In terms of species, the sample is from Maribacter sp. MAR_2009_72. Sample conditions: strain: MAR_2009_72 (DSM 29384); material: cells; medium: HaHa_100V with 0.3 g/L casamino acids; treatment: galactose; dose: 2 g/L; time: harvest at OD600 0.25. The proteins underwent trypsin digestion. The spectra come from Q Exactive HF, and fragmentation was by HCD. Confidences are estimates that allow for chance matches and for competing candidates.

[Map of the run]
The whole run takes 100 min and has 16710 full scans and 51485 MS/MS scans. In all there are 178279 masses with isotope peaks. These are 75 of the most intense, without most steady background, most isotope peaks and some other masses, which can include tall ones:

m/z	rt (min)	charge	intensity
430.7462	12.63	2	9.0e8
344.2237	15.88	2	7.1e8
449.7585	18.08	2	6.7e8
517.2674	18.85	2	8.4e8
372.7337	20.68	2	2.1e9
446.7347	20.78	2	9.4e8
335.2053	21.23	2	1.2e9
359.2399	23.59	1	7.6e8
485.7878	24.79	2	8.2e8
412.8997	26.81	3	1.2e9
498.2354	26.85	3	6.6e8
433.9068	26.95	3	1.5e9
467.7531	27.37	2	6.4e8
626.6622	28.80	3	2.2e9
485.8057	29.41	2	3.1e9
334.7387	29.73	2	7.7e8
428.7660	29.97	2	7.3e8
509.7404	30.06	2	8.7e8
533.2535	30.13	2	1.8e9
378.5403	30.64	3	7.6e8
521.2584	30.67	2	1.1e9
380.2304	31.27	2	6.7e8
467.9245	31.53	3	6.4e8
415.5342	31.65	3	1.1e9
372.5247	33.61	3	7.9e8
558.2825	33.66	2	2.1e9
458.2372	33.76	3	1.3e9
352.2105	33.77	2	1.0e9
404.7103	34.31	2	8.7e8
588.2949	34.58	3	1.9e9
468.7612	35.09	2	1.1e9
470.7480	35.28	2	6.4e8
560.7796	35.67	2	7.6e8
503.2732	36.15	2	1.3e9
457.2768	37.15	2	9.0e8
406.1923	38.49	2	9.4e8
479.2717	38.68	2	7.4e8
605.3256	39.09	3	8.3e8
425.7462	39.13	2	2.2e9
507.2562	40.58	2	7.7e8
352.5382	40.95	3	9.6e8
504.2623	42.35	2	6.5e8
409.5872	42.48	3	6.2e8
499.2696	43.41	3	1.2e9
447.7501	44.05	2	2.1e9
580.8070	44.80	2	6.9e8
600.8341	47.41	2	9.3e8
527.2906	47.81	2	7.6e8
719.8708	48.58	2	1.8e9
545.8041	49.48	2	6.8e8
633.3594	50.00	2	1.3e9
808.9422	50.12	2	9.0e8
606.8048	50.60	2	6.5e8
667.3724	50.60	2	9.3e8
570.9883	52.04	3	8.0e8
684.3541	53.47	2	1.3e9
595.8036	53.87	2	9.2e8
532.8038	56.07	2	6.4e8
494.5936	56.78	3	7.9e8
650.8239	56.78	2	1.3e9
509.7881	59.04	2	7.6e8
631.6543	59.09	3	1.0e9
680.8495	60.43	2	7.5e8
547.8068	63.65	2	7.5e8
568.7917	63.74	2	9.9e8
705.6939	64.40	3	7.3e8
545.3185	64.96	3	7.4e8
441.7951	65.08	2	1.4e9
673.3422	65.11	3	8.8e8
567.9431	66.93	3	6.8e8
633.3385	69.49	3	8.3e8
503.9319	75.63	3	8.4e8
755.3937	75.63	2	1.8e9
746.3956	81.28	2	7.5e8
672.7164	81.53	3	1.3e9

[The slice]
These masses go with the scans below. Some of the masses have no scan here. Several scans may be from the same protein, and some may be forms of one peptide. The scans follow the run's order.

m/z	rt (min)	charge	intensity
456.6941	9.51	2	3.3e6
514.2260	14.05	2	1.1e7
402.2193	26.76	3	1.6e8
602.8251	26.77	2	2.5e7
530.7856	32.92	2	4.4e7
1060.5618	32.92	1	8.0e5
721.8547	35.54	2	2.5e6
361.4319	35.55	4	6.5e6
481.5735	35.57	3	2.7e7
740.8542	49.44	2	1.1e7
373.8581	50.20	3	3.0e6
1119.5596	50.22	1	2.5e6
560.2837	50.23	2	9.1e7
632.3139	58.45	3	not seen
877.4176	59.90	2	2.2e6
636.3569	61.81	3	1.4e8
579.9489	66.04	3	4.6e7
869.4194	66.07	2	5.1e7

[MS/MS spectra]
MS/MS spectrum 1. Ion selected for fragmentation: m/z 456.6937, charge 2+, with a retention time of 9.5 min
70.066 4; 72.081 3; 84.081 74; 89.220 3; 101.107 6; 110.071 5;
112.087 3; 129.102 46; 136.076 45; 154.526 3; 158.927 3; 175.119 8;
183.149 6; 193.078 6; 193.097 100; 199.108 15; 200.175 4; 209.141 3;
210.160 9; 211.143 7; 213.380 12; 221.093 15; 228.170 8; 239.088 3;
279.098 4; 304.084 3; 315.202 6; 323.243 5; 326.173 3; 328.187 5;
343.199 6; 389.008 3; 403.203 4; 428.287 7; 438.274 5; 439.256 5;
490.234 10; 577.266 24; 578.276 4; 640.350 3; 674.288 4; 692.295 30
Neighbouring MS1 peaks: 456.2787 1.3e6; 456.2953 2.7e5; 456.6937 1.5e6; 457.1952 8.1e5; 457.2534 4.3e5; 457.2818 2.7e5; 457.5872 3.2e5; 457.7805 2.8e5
Peak annotations:
112.09	immonium R-NH3
136.08	immonium Y
175.12	y1
193.10	a2
221.09	b2
279.10	int YD
403.20	y3
490.23	y4
577.27	y5
674.29	y6-H2O
692.30	y6
Top candidate: GYDSSNNR (99%)

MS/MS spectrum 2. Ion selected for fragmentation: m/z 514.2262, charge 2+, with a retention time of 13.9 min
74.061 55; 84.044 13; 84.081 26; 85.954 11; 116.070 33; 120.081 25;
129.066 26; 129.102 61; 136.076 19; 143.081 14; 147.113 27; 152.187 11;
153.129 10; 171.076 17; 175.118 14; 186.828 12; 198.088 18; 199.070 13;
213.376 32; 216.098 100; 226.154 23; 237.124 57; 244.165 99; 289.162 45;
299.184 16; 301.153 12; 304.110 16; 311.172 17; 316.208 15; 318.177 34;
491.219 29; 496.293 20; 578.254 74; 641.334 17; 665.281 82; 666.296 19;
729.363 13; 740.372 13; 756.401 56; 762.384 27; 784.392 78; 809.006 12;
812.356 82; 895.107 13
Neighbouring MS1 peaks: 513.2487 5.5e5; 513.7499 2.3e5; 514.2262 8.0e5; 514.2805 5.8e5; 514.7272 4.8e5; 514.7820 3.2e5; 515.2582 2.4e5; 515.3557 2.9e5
Peak annotations:
74.06	a1
120.08	immonium F
175.12	y1
198.09	b2-H2O
199.07	b2-NH3
216.10	b2
289.16	y2
491.22	y4
578.25	y5
665.28	y6
812.36	y7
Top candidate: TNFSSSDNR (99%)

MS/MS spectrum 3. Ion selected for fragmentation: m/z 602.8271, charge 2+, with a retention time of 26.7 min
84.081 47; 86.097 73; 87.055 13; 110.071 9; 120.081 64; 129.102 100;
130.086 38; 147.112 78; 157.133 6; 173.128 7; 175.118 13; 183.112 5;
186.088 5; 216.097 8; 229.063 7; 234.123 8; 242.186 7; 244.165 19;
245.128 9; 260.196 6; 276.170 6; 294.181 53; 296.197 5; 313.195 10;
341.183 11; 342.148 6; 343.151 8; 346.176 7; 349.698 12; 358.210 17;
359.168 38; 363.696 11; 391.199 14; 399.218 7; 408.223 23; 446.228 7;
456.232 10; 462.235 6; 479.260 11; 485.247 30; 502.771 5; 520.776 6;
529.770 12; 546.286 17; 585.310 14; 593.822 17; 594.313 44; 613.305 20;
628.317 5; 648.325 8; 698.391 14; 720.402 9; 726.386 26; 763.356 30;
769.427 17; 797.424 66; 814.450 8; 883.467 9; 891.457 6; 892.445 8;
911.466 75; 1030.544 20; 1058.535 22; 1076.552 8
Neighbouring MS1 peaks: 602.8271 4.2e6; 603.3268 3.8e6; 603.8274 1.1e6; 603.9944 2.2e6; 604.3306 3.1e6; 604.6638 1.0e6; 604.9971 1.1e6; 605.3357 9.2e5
Peak annotations:
84.08	immonium K-NH3
86.10	immonium L/I
87.06	immonium N
120.08	immonium F
129.10	a2
130.09	y1-NH3
147.11	y1
186.09	int AN
234.12	b5-H2O^2+
276.17	y2-H2O
294.18	y2
313.20	b3
363.70	b7^2+
391.20	y3-NH3
399.22	b8^2+
408.22	y3
456.23	b9^2+
462.24	y4-NH3
479.26	y4
485.25	b5
529.77	b10^2+
585.31	a6
593.82	precursor-H2O^2+
594.31	precursor-NH3^2+
613.31	b6
698.39	a7
720.40	y6
726.39	b7
769.43	a8
797.42	b8
883.47	a9
892.45	y8
911.47	b9
1030.54	y9-H2O
1058.54	b10
Top candidate: VGRGDQLANFK (99%)

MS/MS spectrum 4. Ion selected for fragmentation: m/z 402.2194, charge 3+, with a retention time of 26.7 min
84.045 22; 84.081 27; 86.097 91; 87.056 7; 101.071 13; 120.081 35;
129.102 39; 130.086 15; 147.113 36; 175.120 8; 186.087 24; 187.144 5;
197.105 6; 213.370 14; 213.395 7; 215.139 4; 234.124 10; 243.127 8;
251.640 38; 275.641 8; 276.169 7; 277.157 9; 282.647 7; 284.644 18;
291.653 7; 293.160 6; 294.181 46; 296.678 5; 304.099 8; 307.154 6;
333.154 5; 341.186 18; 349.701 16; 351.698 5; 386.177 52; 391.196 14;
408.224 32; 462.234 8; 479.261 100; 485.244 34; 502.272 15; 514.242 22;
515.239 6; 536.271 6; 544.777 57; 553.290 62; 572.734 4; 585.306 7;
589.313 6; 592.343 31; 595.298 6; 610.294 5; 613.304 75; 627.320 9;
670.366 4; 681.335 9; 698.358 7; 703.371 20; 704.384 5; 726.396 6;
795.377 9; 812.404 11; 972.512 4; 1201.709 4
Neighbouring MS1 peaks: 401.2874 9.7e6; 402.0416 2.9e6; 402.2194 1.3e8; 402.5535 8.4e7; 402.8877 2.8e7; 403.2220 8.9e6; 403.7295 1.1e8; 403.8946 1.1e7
The same neutral mass as scan 3, in a different charge state and at about the same time. Shared peaks include that scan's b5, b6, y1, y2, y3 and y4.
Peak annotations:
84.05	immonium Q-NH3
84.08	immonium K-NH3
86.10	immonium L/I
87.06	immonium N
101.07	immonium Q
120.08	immonium F
129.10	a2
130.09	y1-NH3
147.11	y1
186.09	int AN
234.12	b5-H2O^2+
243.13	b5^2+
276.17	y2-H2O
277.16	y2-NH3
294.18	y2
296.68	y5^2+
307.15	b6^2+
333.15	int ANF
386.18	int GRGD
391.20	y3-NH3
408.22	y3
462.23	y4-NH3
479.26	y4
485.24	b5
544.78	y10-NH3^2+
553.29	y10^2+
585.31	a6
592.34	y5
595.30	b6-H2O
613.30	b6
703.37	y6-NH3
Top candidate: VGRGDQLANFK (99%)

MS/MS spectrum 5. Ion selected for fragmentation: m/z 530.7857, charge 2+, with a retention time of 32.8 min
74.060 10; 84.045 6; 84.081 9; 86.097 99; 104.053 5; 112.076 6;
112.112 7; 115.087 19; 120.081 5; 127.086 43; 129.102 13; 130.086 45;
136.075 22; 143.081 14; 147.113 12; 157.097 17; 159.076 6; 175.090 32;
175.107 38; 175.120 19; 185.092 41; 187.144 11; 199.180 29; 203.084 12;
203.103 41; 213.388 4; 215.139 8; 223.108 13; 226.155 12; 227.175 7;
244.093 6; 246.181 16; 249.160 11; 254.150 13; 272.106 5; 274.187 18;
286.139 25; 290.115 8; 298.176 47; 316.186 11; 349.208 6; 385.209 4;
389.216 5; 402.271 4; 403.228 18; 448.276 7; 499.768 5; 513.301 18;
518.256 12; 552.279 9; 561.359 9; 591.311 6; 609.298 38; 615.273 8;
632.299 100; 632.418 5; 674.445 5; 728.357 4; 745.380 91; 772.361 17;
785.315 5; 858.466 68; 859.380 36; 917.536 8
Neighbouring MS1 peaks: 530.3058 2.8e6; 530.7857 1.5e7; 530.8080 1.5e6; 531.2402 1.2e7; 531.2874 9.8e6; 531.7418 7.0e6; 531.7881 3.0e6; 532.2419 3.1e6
Peak annotations:
74.06	a1
84.05	immonium E-H2O
86.10	immonium L/I
175.11	a2
175.12	y1
185.09	b2-H2O
187.14	int TL-CO
199.18	int LI-CO
203.10	b2
215.14	int TL
227.18	int LI
274.19	y2
298.18	b3-H2O
316.19	b3
403.23	y3
518.26	y4
615.27	y5-NH3
632.30	y5
728.36	y6-NH3
745.38	y6
858.47	y7
Top candidate: TTLINDEVR (99%)
Probable co-eluting peptide: AMSYGYVDR, charge 2, m/z 531.24; its peaks: b2 203.08, b3 290.12, y3 389.22, y4 552.28, y5 609.30, y6 772.36

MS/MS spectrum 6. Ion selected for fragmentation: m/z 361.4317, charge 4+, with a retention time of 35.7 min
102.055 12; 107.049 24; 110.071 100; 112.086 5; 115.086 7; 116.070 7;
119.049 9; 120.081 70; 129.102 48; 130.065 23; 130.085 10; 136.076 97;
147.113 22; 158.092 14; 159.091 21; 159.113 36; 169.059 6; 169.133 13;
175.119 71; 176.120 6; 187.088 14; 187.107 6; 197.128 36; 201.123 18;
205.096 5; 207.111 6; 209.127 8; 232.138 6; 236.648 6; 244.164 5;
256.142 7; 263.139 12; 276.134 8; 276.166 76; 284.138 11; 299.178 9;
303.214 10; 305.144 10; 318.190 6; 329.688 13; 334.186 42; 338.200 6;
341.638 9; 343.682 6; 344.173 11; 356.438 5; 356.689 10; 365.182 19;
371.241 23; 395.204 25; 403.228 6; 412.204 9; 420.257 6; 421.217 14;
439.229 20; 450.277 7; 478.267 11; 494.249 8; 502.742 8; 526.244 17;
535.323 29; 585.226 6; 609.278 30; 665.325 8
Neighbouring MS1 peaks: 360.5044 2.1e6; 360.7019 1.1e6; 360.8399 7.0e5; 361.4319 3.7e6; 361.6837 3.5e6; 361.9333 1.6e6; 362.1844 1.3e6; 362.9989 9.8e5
Peak annotations:
102.06	immonium E
112.09	immonium R-NH3
129.10	b2^2+
136.08	immonium Y
158.09	y1-NH3
159.09	immonium W
175.12	y1
176.12	y1 isotope
276.17	y2
343.68	b5-NH3^2+
403.23	b3-NH3
420.26	b3
421.22	y3-H2O
439.23	y3
502.74	b8^2+
585.23	int PWEGD
Top candidate: KKYPWEGDYTR (99%)

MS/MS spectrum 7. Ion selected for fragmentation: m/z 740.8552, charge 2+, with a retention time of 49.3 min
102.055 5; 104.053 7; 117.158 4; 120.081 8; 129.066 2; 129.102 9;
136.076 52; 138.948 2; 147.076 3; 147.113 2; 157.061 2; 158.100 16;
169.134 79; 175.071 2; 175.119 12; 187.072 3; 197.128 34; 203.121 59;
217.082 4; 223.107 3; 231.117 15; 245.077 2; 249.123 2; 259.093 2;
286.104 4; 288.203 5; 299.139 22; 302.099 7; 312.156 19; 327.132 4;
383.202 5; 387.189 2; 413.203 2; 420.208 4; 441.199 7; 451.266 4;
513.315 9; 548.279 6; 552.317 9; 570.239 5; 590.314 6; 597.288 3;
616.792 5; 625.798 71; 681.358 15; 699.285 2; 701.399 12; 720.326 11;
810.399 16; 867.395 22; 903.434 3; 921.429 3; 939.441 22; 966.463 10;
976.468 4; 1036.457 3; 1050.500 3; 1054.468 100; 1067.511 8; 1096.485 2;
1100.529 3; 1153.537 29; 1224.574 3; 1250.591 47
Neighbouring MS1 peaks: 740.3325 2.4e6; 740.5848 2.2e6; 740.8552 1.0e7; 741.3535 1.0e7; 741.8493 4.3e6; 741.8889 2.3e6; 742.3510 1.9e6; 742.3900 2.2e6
Peak annotations:
102.06	immonium E
104.05	immonium M
136.08	immonium Y
169.13	int VP-CO
175.12	y1
197.13	int VP
203.12	a2
217.08	int DE-CO
231.12	b2
245.08	int DE
259.09	int EE
288.20	y2
312.16	int PVD
441.20	int PVDE
451.27	y3
552.32	y4
570.24	int PVDEE
616.79	y10-H2O^2+
625.80	y10^2+
681.36	y5
699.29	int PVDEEE
810.40	y6
921.43	y7-H2O
939.44	y7
1036.46	y8-H2O
1054.47	y8
1153.54	y9
1250.59	y10
Top candidate: MVPVDEEETYLR (99%)

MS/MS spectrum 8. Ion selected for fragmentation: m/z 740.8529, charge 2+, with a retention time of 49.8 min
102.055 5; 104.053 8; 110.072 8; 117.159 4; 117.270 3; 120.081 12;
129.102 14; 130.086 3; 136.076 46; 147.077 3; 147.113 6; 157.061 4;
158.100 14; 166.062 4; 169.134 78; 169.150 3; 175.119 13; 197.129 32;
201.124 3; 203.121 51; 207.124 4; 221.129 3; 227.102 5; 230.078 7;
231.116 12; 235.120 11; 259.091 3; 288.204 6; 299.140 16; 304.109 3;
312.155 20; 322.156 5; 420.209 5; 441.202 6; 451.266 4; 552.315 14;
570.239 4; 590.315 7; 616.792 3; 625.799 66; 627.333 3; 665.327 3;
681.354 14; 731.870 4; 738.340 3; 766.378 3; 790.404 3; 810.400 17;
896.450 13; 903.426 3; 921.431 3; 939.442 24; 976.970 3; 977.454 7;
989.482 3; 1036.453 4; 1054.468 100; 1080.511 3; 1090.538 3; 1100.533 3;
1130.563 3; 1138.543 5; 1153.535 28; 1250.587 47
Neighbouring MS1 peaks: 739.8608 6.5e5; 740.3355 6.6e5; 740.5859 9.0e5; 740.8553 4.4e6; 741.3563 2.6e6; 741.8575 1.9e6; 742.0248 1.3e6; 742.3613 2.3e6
Same precursor as scan 7. Recurring here: scan 7's y4, y5, y6, y7, y8, y9, y10 and y10^2+.
Peak annotations:
102.06	immonium E
104.05	immonium M
136.08	immonium Y
169.13	int VP-CO
175.12	y1
197.13	int VP
203.12	a2
231.12	b2
259.09	int EE
288.20	y2
312.16	int PVD
451.27	y3
552.32	y4
570.24	int PVDEE
616.79	y10-H2O^2+
625.80	y10^2+
681.35	y5
810.40	y6
921.43	y7-H2O
939.44	y7
1036.45	y8-H2O
1054.47	y8
1153.54	y9
1250.59	y10
Top candidate: MVPVDEEETYLR (99%)

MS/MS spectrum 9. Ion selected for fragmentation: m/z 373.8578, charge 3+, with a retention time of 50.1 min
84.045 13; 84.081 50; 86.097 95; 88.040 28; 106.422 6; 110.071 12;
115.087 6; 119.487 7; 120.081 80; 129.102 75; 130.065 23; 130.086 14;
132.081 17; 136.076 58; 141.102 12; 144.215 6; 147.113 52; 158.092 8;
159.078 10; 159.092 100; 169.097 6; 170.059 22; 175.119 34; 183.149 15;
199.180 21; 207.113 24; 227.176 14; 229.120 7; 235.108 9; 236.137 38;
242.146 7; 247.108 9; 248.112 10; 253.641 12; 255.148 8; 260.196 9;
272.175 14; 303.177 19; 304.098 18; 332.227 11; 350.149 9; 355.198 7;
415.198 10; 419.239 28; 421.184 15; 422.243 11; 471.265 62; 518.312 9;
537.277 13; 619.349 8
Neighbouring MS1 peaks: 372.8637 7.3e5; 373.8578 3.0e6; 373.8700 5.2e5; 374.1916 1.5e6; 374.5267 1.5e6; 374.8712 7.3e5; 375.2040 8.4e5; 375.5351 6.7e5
Peak annotations:
84.05	immonium Q-NH3
86.10	immonium L/I
88.04	immonium D
136.08	immonium Y
141.10	int PA-CO
158.09	y1-NH3
159.09	immonium W
169.10	int PA
175.12	y1
207.11	a2
229.12	int LD
235.11	b2
236.14	y4^2+
303.18	y2
350.15	int YW
415.20	int WLD
421.18	b3
471.27	y4
Top candidate: AYWLDPAQR (95%)

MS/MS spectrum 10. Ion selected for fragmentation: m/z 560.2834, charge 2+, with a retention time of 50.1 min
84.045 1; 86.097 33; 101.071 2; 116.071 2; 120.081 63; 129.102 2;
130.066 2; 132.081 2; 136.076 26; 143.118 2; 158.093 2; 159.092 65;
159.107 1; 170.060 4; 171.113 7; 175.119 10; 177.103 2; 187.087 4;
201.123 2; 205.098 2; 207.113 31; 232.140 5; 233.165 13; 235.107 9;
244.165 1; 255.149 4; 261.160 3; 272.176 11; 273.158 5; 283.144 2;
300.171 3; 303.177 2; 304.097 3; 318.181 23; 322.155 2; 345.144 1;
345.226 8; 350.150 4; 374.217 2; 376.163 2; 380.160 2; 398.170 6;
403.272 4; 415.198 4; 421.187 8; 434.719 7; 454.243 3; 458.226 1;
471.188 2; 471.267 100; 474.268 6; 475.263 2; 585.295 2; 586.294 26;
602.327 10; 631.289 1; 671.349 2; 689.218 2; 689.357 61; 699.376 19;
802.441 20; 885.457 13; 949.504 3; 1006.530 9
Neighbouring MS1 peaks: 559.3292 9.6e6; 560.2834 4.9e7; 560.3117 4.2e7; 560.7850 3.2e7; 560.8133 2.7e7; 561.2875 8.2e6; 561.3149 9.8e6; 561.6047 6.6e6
The same neutral mass as scan 9, in a different charge state and at about the same time. The peaks in common include scan 9's b2, b3, y1, y2 and y4.
Peak annotations:
84.05	immonium Q-NH3
86.10	immonium L/I
101.07	immonium Q
136.08	immonium Y
158.09	y1-NH3
159.09	immonium W
175.12	y1
207.11	a2
235.11	b2
272.18	int WL-CO
300.17	int WL
303.18	y2
322.16	int YW-CO
350.15	int YW
374.22	y3
415.20	int WLD
421.19	b3
434.72	y7-NH3^2+
454.24	y4-NH3
471.27	y4
586.29	y5
631.29	b5-H2O
699.38	y6
885.46	y7
Top candidate: AYWLDPAQR (99%)
Probable co-eluting peptide: LGFISQEIGR, charge 2, m/z 560.31; its peaks: b2 171.11, y2 232.14, b3 318.18, y3 345.23, y4 474.27, y5 602.33, y6 689.36, y7 802.44, y8 949.50, y9 1006.53

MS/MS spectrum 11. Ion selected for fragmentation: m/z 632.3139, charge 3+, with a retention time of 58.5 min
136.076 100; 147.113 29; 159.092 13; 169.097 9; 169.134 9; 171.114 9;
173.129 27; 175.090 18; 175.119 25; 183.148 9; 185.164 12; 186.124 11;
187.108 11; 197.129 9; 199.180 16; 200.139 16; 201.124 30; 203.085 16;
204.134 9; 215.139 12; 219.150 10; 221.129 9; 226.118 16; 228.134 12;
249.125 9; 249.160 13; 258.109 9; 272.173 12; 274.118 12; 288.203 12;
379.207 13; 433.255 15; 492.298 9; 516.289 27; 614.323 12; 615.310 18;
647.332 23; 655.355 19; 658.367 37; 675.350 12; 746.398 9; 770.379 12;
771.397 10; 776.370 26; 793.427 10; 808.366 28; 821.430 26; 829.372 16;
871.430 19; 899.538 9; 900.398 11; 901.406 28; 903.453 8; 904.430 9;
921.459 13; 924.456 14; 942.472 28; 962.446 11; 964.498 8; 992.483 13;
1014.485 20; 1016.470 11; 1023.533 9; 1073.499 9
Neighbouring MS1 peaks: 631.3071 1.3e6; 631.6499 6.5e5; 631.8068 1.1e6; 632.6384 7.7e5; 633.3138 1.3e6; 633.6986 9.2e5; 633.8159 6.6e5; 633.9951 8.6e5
Peak annotations:
136.08	immonium Y
175.12	y1
379.21	y3
433.26	b3
492.30	y4
655.36	y5
658.37	b5
770.38	y6
821.43	b6
871.43	y7
924.46	y8-H2O
942.47	y8
1073.50	y9
Top candidate: RYLPQYMATDYIGFR with an M+1 precursor (99%)

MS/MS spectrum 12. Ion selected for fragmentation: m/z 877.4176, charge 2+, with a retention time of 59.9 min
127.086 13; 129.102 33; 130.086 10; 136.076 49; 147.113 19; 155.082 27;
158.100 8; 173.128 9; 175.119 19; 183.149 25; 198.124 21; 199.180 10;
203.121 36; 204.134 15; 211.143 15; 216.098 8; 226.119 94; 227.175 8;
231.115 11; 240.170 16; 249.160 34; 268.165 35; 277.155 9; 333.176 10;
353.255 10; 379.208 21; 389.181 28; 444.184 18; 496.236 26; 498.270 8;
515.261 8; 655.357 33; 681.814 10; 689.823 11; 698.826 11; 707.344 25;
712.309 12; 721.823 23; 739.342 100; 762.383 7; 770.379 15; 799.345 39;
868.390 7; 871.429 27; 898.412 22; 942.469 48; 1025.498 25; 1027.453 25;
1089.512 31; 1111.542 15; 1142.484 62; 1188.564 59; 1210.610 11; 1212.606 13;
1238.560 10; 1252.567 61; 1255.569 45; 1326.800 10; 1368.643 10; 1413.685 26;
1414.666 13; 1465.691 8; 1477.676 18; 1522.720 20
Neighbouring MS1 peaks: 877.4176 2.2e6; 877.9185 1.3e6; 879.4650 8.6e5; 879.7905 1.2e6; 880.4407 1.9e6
Peak annotations:
136.08	immonium Y
175.12	y1
249.16	a2
277.16	b2
379.21	y3
389.18	int PQY
655.36	y5
681.81	y11-H2O^2+
707.34	y12-CH4SO^2+
739.34	y12^2+
770.38	y6
871.43	y7
942.47	y8
1025.50	y9-CH4SO
1089.51	y9
1188.56	y10-CH4SO
1252.57	y10
1413.69	y12-CH4SO
1477.68	y12
Top candidate: YLPQYM(ox)ATDYIGFR (99%)
Probable co-eluting peptide: MVGPIIDEVSSEYEGK, charge 2, m/z 876.92; its peaks: y1 147.11, y2 204.13, b2 231.12, y3 333.18, y4 496.24, y6 712.31, y7 799.35, y8 898.41, y9 1027.45, y10 1142.48, y11 1255.57, y12 1368.64, y14 1522.72

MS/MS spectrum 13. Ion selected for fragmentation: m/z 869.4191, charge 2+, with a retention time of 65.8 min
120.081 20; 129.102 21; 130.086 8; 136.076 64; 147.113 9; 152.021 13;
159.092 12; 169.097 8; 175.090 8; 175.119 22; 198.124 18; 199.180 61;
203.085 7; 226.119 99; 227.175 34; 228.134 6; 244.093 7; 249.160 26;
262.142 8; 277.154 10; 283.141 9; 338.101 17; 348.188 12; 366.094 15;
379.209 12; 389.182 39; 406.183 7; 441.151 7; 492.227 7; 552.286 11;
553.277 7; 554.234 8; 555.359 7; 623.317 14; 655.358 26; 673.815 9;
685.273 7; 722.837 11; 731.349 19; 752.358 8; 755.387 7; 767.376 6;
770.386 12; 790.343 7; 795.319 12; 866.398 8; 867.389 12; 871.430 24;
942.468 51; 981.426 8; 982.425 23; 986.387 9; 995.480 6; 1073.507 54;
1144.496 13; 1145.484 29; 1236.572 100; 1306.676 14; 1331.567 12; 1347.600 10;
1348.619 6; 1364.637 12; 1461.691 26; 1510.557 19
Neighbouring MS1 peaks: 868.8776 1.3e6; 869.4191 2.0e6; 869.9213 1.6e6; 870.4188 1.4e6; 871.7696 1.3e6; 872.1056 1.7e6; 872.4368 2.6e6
Relative to scan 12, the neutral mass is about 16.00 Da lighter. Shared peaks include that scan's b2, y1, y3, y5, y6, y7 and y8. Moved by the same mass, divided by the ion's charge: scan 12's y9 to 1073.51, y10 to 1236.57, y12 to 1461.69, y12^2+ to 731.35.
Peak annotations:
120.08	immonium F
136.08	immonium Y
175.09	int MA-CO
175.12	y1
198.12	int PQ-CO
203.09	int MA
226.12	int PQ
249.16	a2
277.15	b2
379.21	y3
389.18	int PQY
655.36	y5
673.82	y11-H2O^2+
722.84	y12-NH3^2+
731.35	y12^2+
770.39	y6
871.43	y7
942.47	y8
1073.51	y9
1236.57	y10
1347.60	y11-NH3
1364.64	y11
1461.69	y12
Top candidate: YLPQYMATDYIGFR (99%)

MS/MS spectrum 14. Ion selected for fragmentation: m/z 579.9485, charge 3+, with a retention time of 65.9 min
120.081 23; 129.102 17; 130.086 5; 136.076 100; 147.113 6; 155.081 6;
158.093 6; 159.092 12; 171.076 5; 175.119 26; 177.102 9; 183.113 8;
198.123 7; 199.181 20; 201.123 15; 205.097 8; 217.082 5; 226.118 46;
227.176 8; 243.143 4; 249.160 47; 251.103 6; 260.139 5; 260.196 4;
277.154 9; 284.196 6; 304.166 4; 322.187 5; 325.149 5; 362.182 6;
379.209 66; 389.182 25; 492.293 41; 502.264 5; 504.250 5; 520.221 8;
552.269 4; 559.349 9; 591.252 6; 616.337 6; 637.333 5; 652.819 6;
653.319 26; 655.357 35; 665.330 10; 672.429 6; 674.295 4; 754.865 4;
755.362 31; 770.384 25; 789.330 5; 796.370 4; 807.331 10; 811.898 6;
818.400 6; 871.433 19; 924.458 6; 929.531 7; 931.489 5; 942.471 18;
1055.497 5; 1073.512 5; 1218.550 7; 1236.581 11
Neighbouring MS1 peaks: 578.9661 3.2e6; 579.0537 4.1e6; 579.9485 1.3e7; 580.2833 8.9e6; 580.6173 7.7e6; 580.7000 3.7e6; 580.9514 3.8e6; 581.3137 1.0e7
The same neutral mass as scan 13, in a different charge state and at about the same time. Shared peaks include that scan's y1, y3, y5, y6, y7, y8, y9 and y10.
Peak annotations:
120.08	immonium F
136.08	immonium Y
158.09	y1-NH3
175.12	y1
177.10	int GF-CO
198.12	int PQ-CO
205.10	int GF
217.08	int TD
226.12	int PQ
249.16	a2
277.15	b2
322.19	y2
362.18	y3-NH3
379.21	y3
389.18	int PQY
492.29	y4
502.26	b4
520.22	int PQYM
637.33	a5
655.36	y5
665.33	b5
770.38	y6
796.37	b6
871.43	y7
924.46	y8-H2O
942.47	y8
1055.50	y9-H2O
1073.51	y9
1236.58	y10
Top candidate: YLPQYMATDYIGFR (99%)

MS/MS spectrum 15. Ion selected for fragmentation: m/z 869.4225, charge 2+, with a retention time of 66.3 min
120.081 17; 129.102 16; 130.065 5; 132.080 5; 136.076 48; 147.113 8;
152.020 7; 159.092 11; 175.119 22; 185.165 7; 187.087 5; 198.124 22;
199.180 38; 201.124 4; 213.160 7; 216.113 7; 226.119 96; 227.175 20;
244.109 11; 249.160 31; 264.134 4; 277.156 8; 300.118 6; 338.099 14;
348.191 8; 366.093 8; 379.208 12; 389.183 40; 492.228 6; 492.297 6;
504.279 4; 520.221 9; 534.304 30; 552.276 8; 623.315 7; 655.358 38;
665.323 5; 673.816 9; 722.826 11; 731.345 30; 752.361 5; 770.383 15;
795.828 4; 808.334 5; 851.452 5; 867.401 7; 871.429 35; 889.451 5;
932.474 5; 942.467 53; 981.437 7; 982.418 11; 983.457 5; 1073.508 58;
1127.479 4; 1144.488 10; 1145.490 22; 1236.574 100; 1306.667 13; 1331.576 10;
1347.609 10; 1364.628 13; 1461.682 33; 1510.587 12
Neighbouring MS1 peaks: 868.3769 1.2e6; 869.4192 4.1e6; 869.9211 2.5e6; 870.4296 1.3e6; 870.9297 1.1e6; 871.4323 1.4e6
The same neutral mass as scan 14, in a different charge state and at about the same time. Recurring here: scan 14's y3, y4, y5, y6, y7, y8, y9 and y10.
Peak annotations:
120.08	immonium F
136.08	immonium Y
175.12	y1
198.12	int PQ-CO
226.12	int PQ
249.16	a2
277.16	b2
379.21	y3
389.18	int PQY
492.30	y4
520.22	int PQYM
655.36	y5
665.32	b5
673.82	y11-H2O^2+
722.83	y12-NH3^2+
731.35	y12^2+
770.38	y6
867.40	b7
871.43	y7
942.47	y8
1073.51	y9
1236.57	y10
1347.61	y11-NH3
1364.63	y11
1461.68	y12
Top candidate: YLPQYMATDYIGFR (99%)

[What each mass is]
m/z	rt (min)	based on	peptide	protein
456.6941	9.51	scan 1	GYDSSNNR	Protein involved in gliding motility GldJ (A0A1H4JLK9)
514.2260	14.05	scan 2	TNFSSSDNR	Protein involved in gliding motility GldJ (A0A1H4JLK9)
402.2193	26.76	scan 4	VGRGDQLANFK	Protein involved in gliding motility GldJ (A0A1H4JLK9)
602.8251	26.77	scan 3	VGRGDQLANFK	Protein involved in gliding motility GldJ (A0A1H4JLK9)
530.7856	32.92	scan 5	TTLINDEVR	Protein involved in gliding motility GldJ (A0A1H4JLK9)
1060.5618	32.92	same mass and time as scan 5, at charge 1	TTLINDEVR	Protein involved in gliding motility GldJ (A0A1H4JLK9)
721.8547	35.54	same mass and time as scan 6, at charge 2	KKYPWEGDYTR	Protein involved in gliding motility GldJ (A0A1H4JLK9)
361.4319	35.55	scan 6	KKYPWEGDYTR	Protein involved in gliding motility GldJ (A0A1H4JLK9)
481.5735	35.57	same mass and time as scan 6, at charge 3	KKYPWEGDYTR	Protein involved in gliding motility GldJ (A0A1H4JLK9)
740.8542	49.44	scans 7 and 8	MVPVDEEETYLR	Protein involved in gliding motility GldJ (A0A1H4JLK9)
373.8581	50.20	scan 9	AYWLDPAQR	Protein involved in gliding motility GldJ (A0A1H4JLK9)
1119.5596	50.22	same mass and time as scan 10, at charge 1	AYWLDPAQR	Protein involved in gliding motility GldJ (A0A1H4JLK9)
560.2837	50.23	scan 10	AYWLDPAQR	Protein involved in gliding motility GldJ (A0A1H4JLK9)
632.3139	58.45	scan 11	RYLPQYMATDYIGFR with an M+1 precursor	Protein involved in gliding motility GldJ (A0A1H4JLK9)
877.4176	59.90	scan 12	YLPQYM(ox)ATDYIGFR	Protein involved in gliding motility GldJ (A0A1H4JLK9)
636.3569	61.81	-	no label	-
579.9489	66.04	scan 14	YLPQYMATDYIGFR	Protein involved in gliding motility GldJ (A0A1H4JLK9)
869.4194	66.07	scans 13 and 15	YLPQYMATDYIGFR	Protein involved in gliding motility GldJ (A0A1H4JLK9)

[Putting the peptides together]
- Scans 1, 2, 3, 4, 5, 6, 7, 8, 9, 10, 11, 12, 13, 14 and 15: 9 peptides of Protein involved in gliding motility GldJ (SAMN05192540_0450, A0A1H4JLK9, Maribacter dokdonensis). These scans cover residues 285-295, 300-310, 416-436, 483-499 and 510-533 of its 556 residues.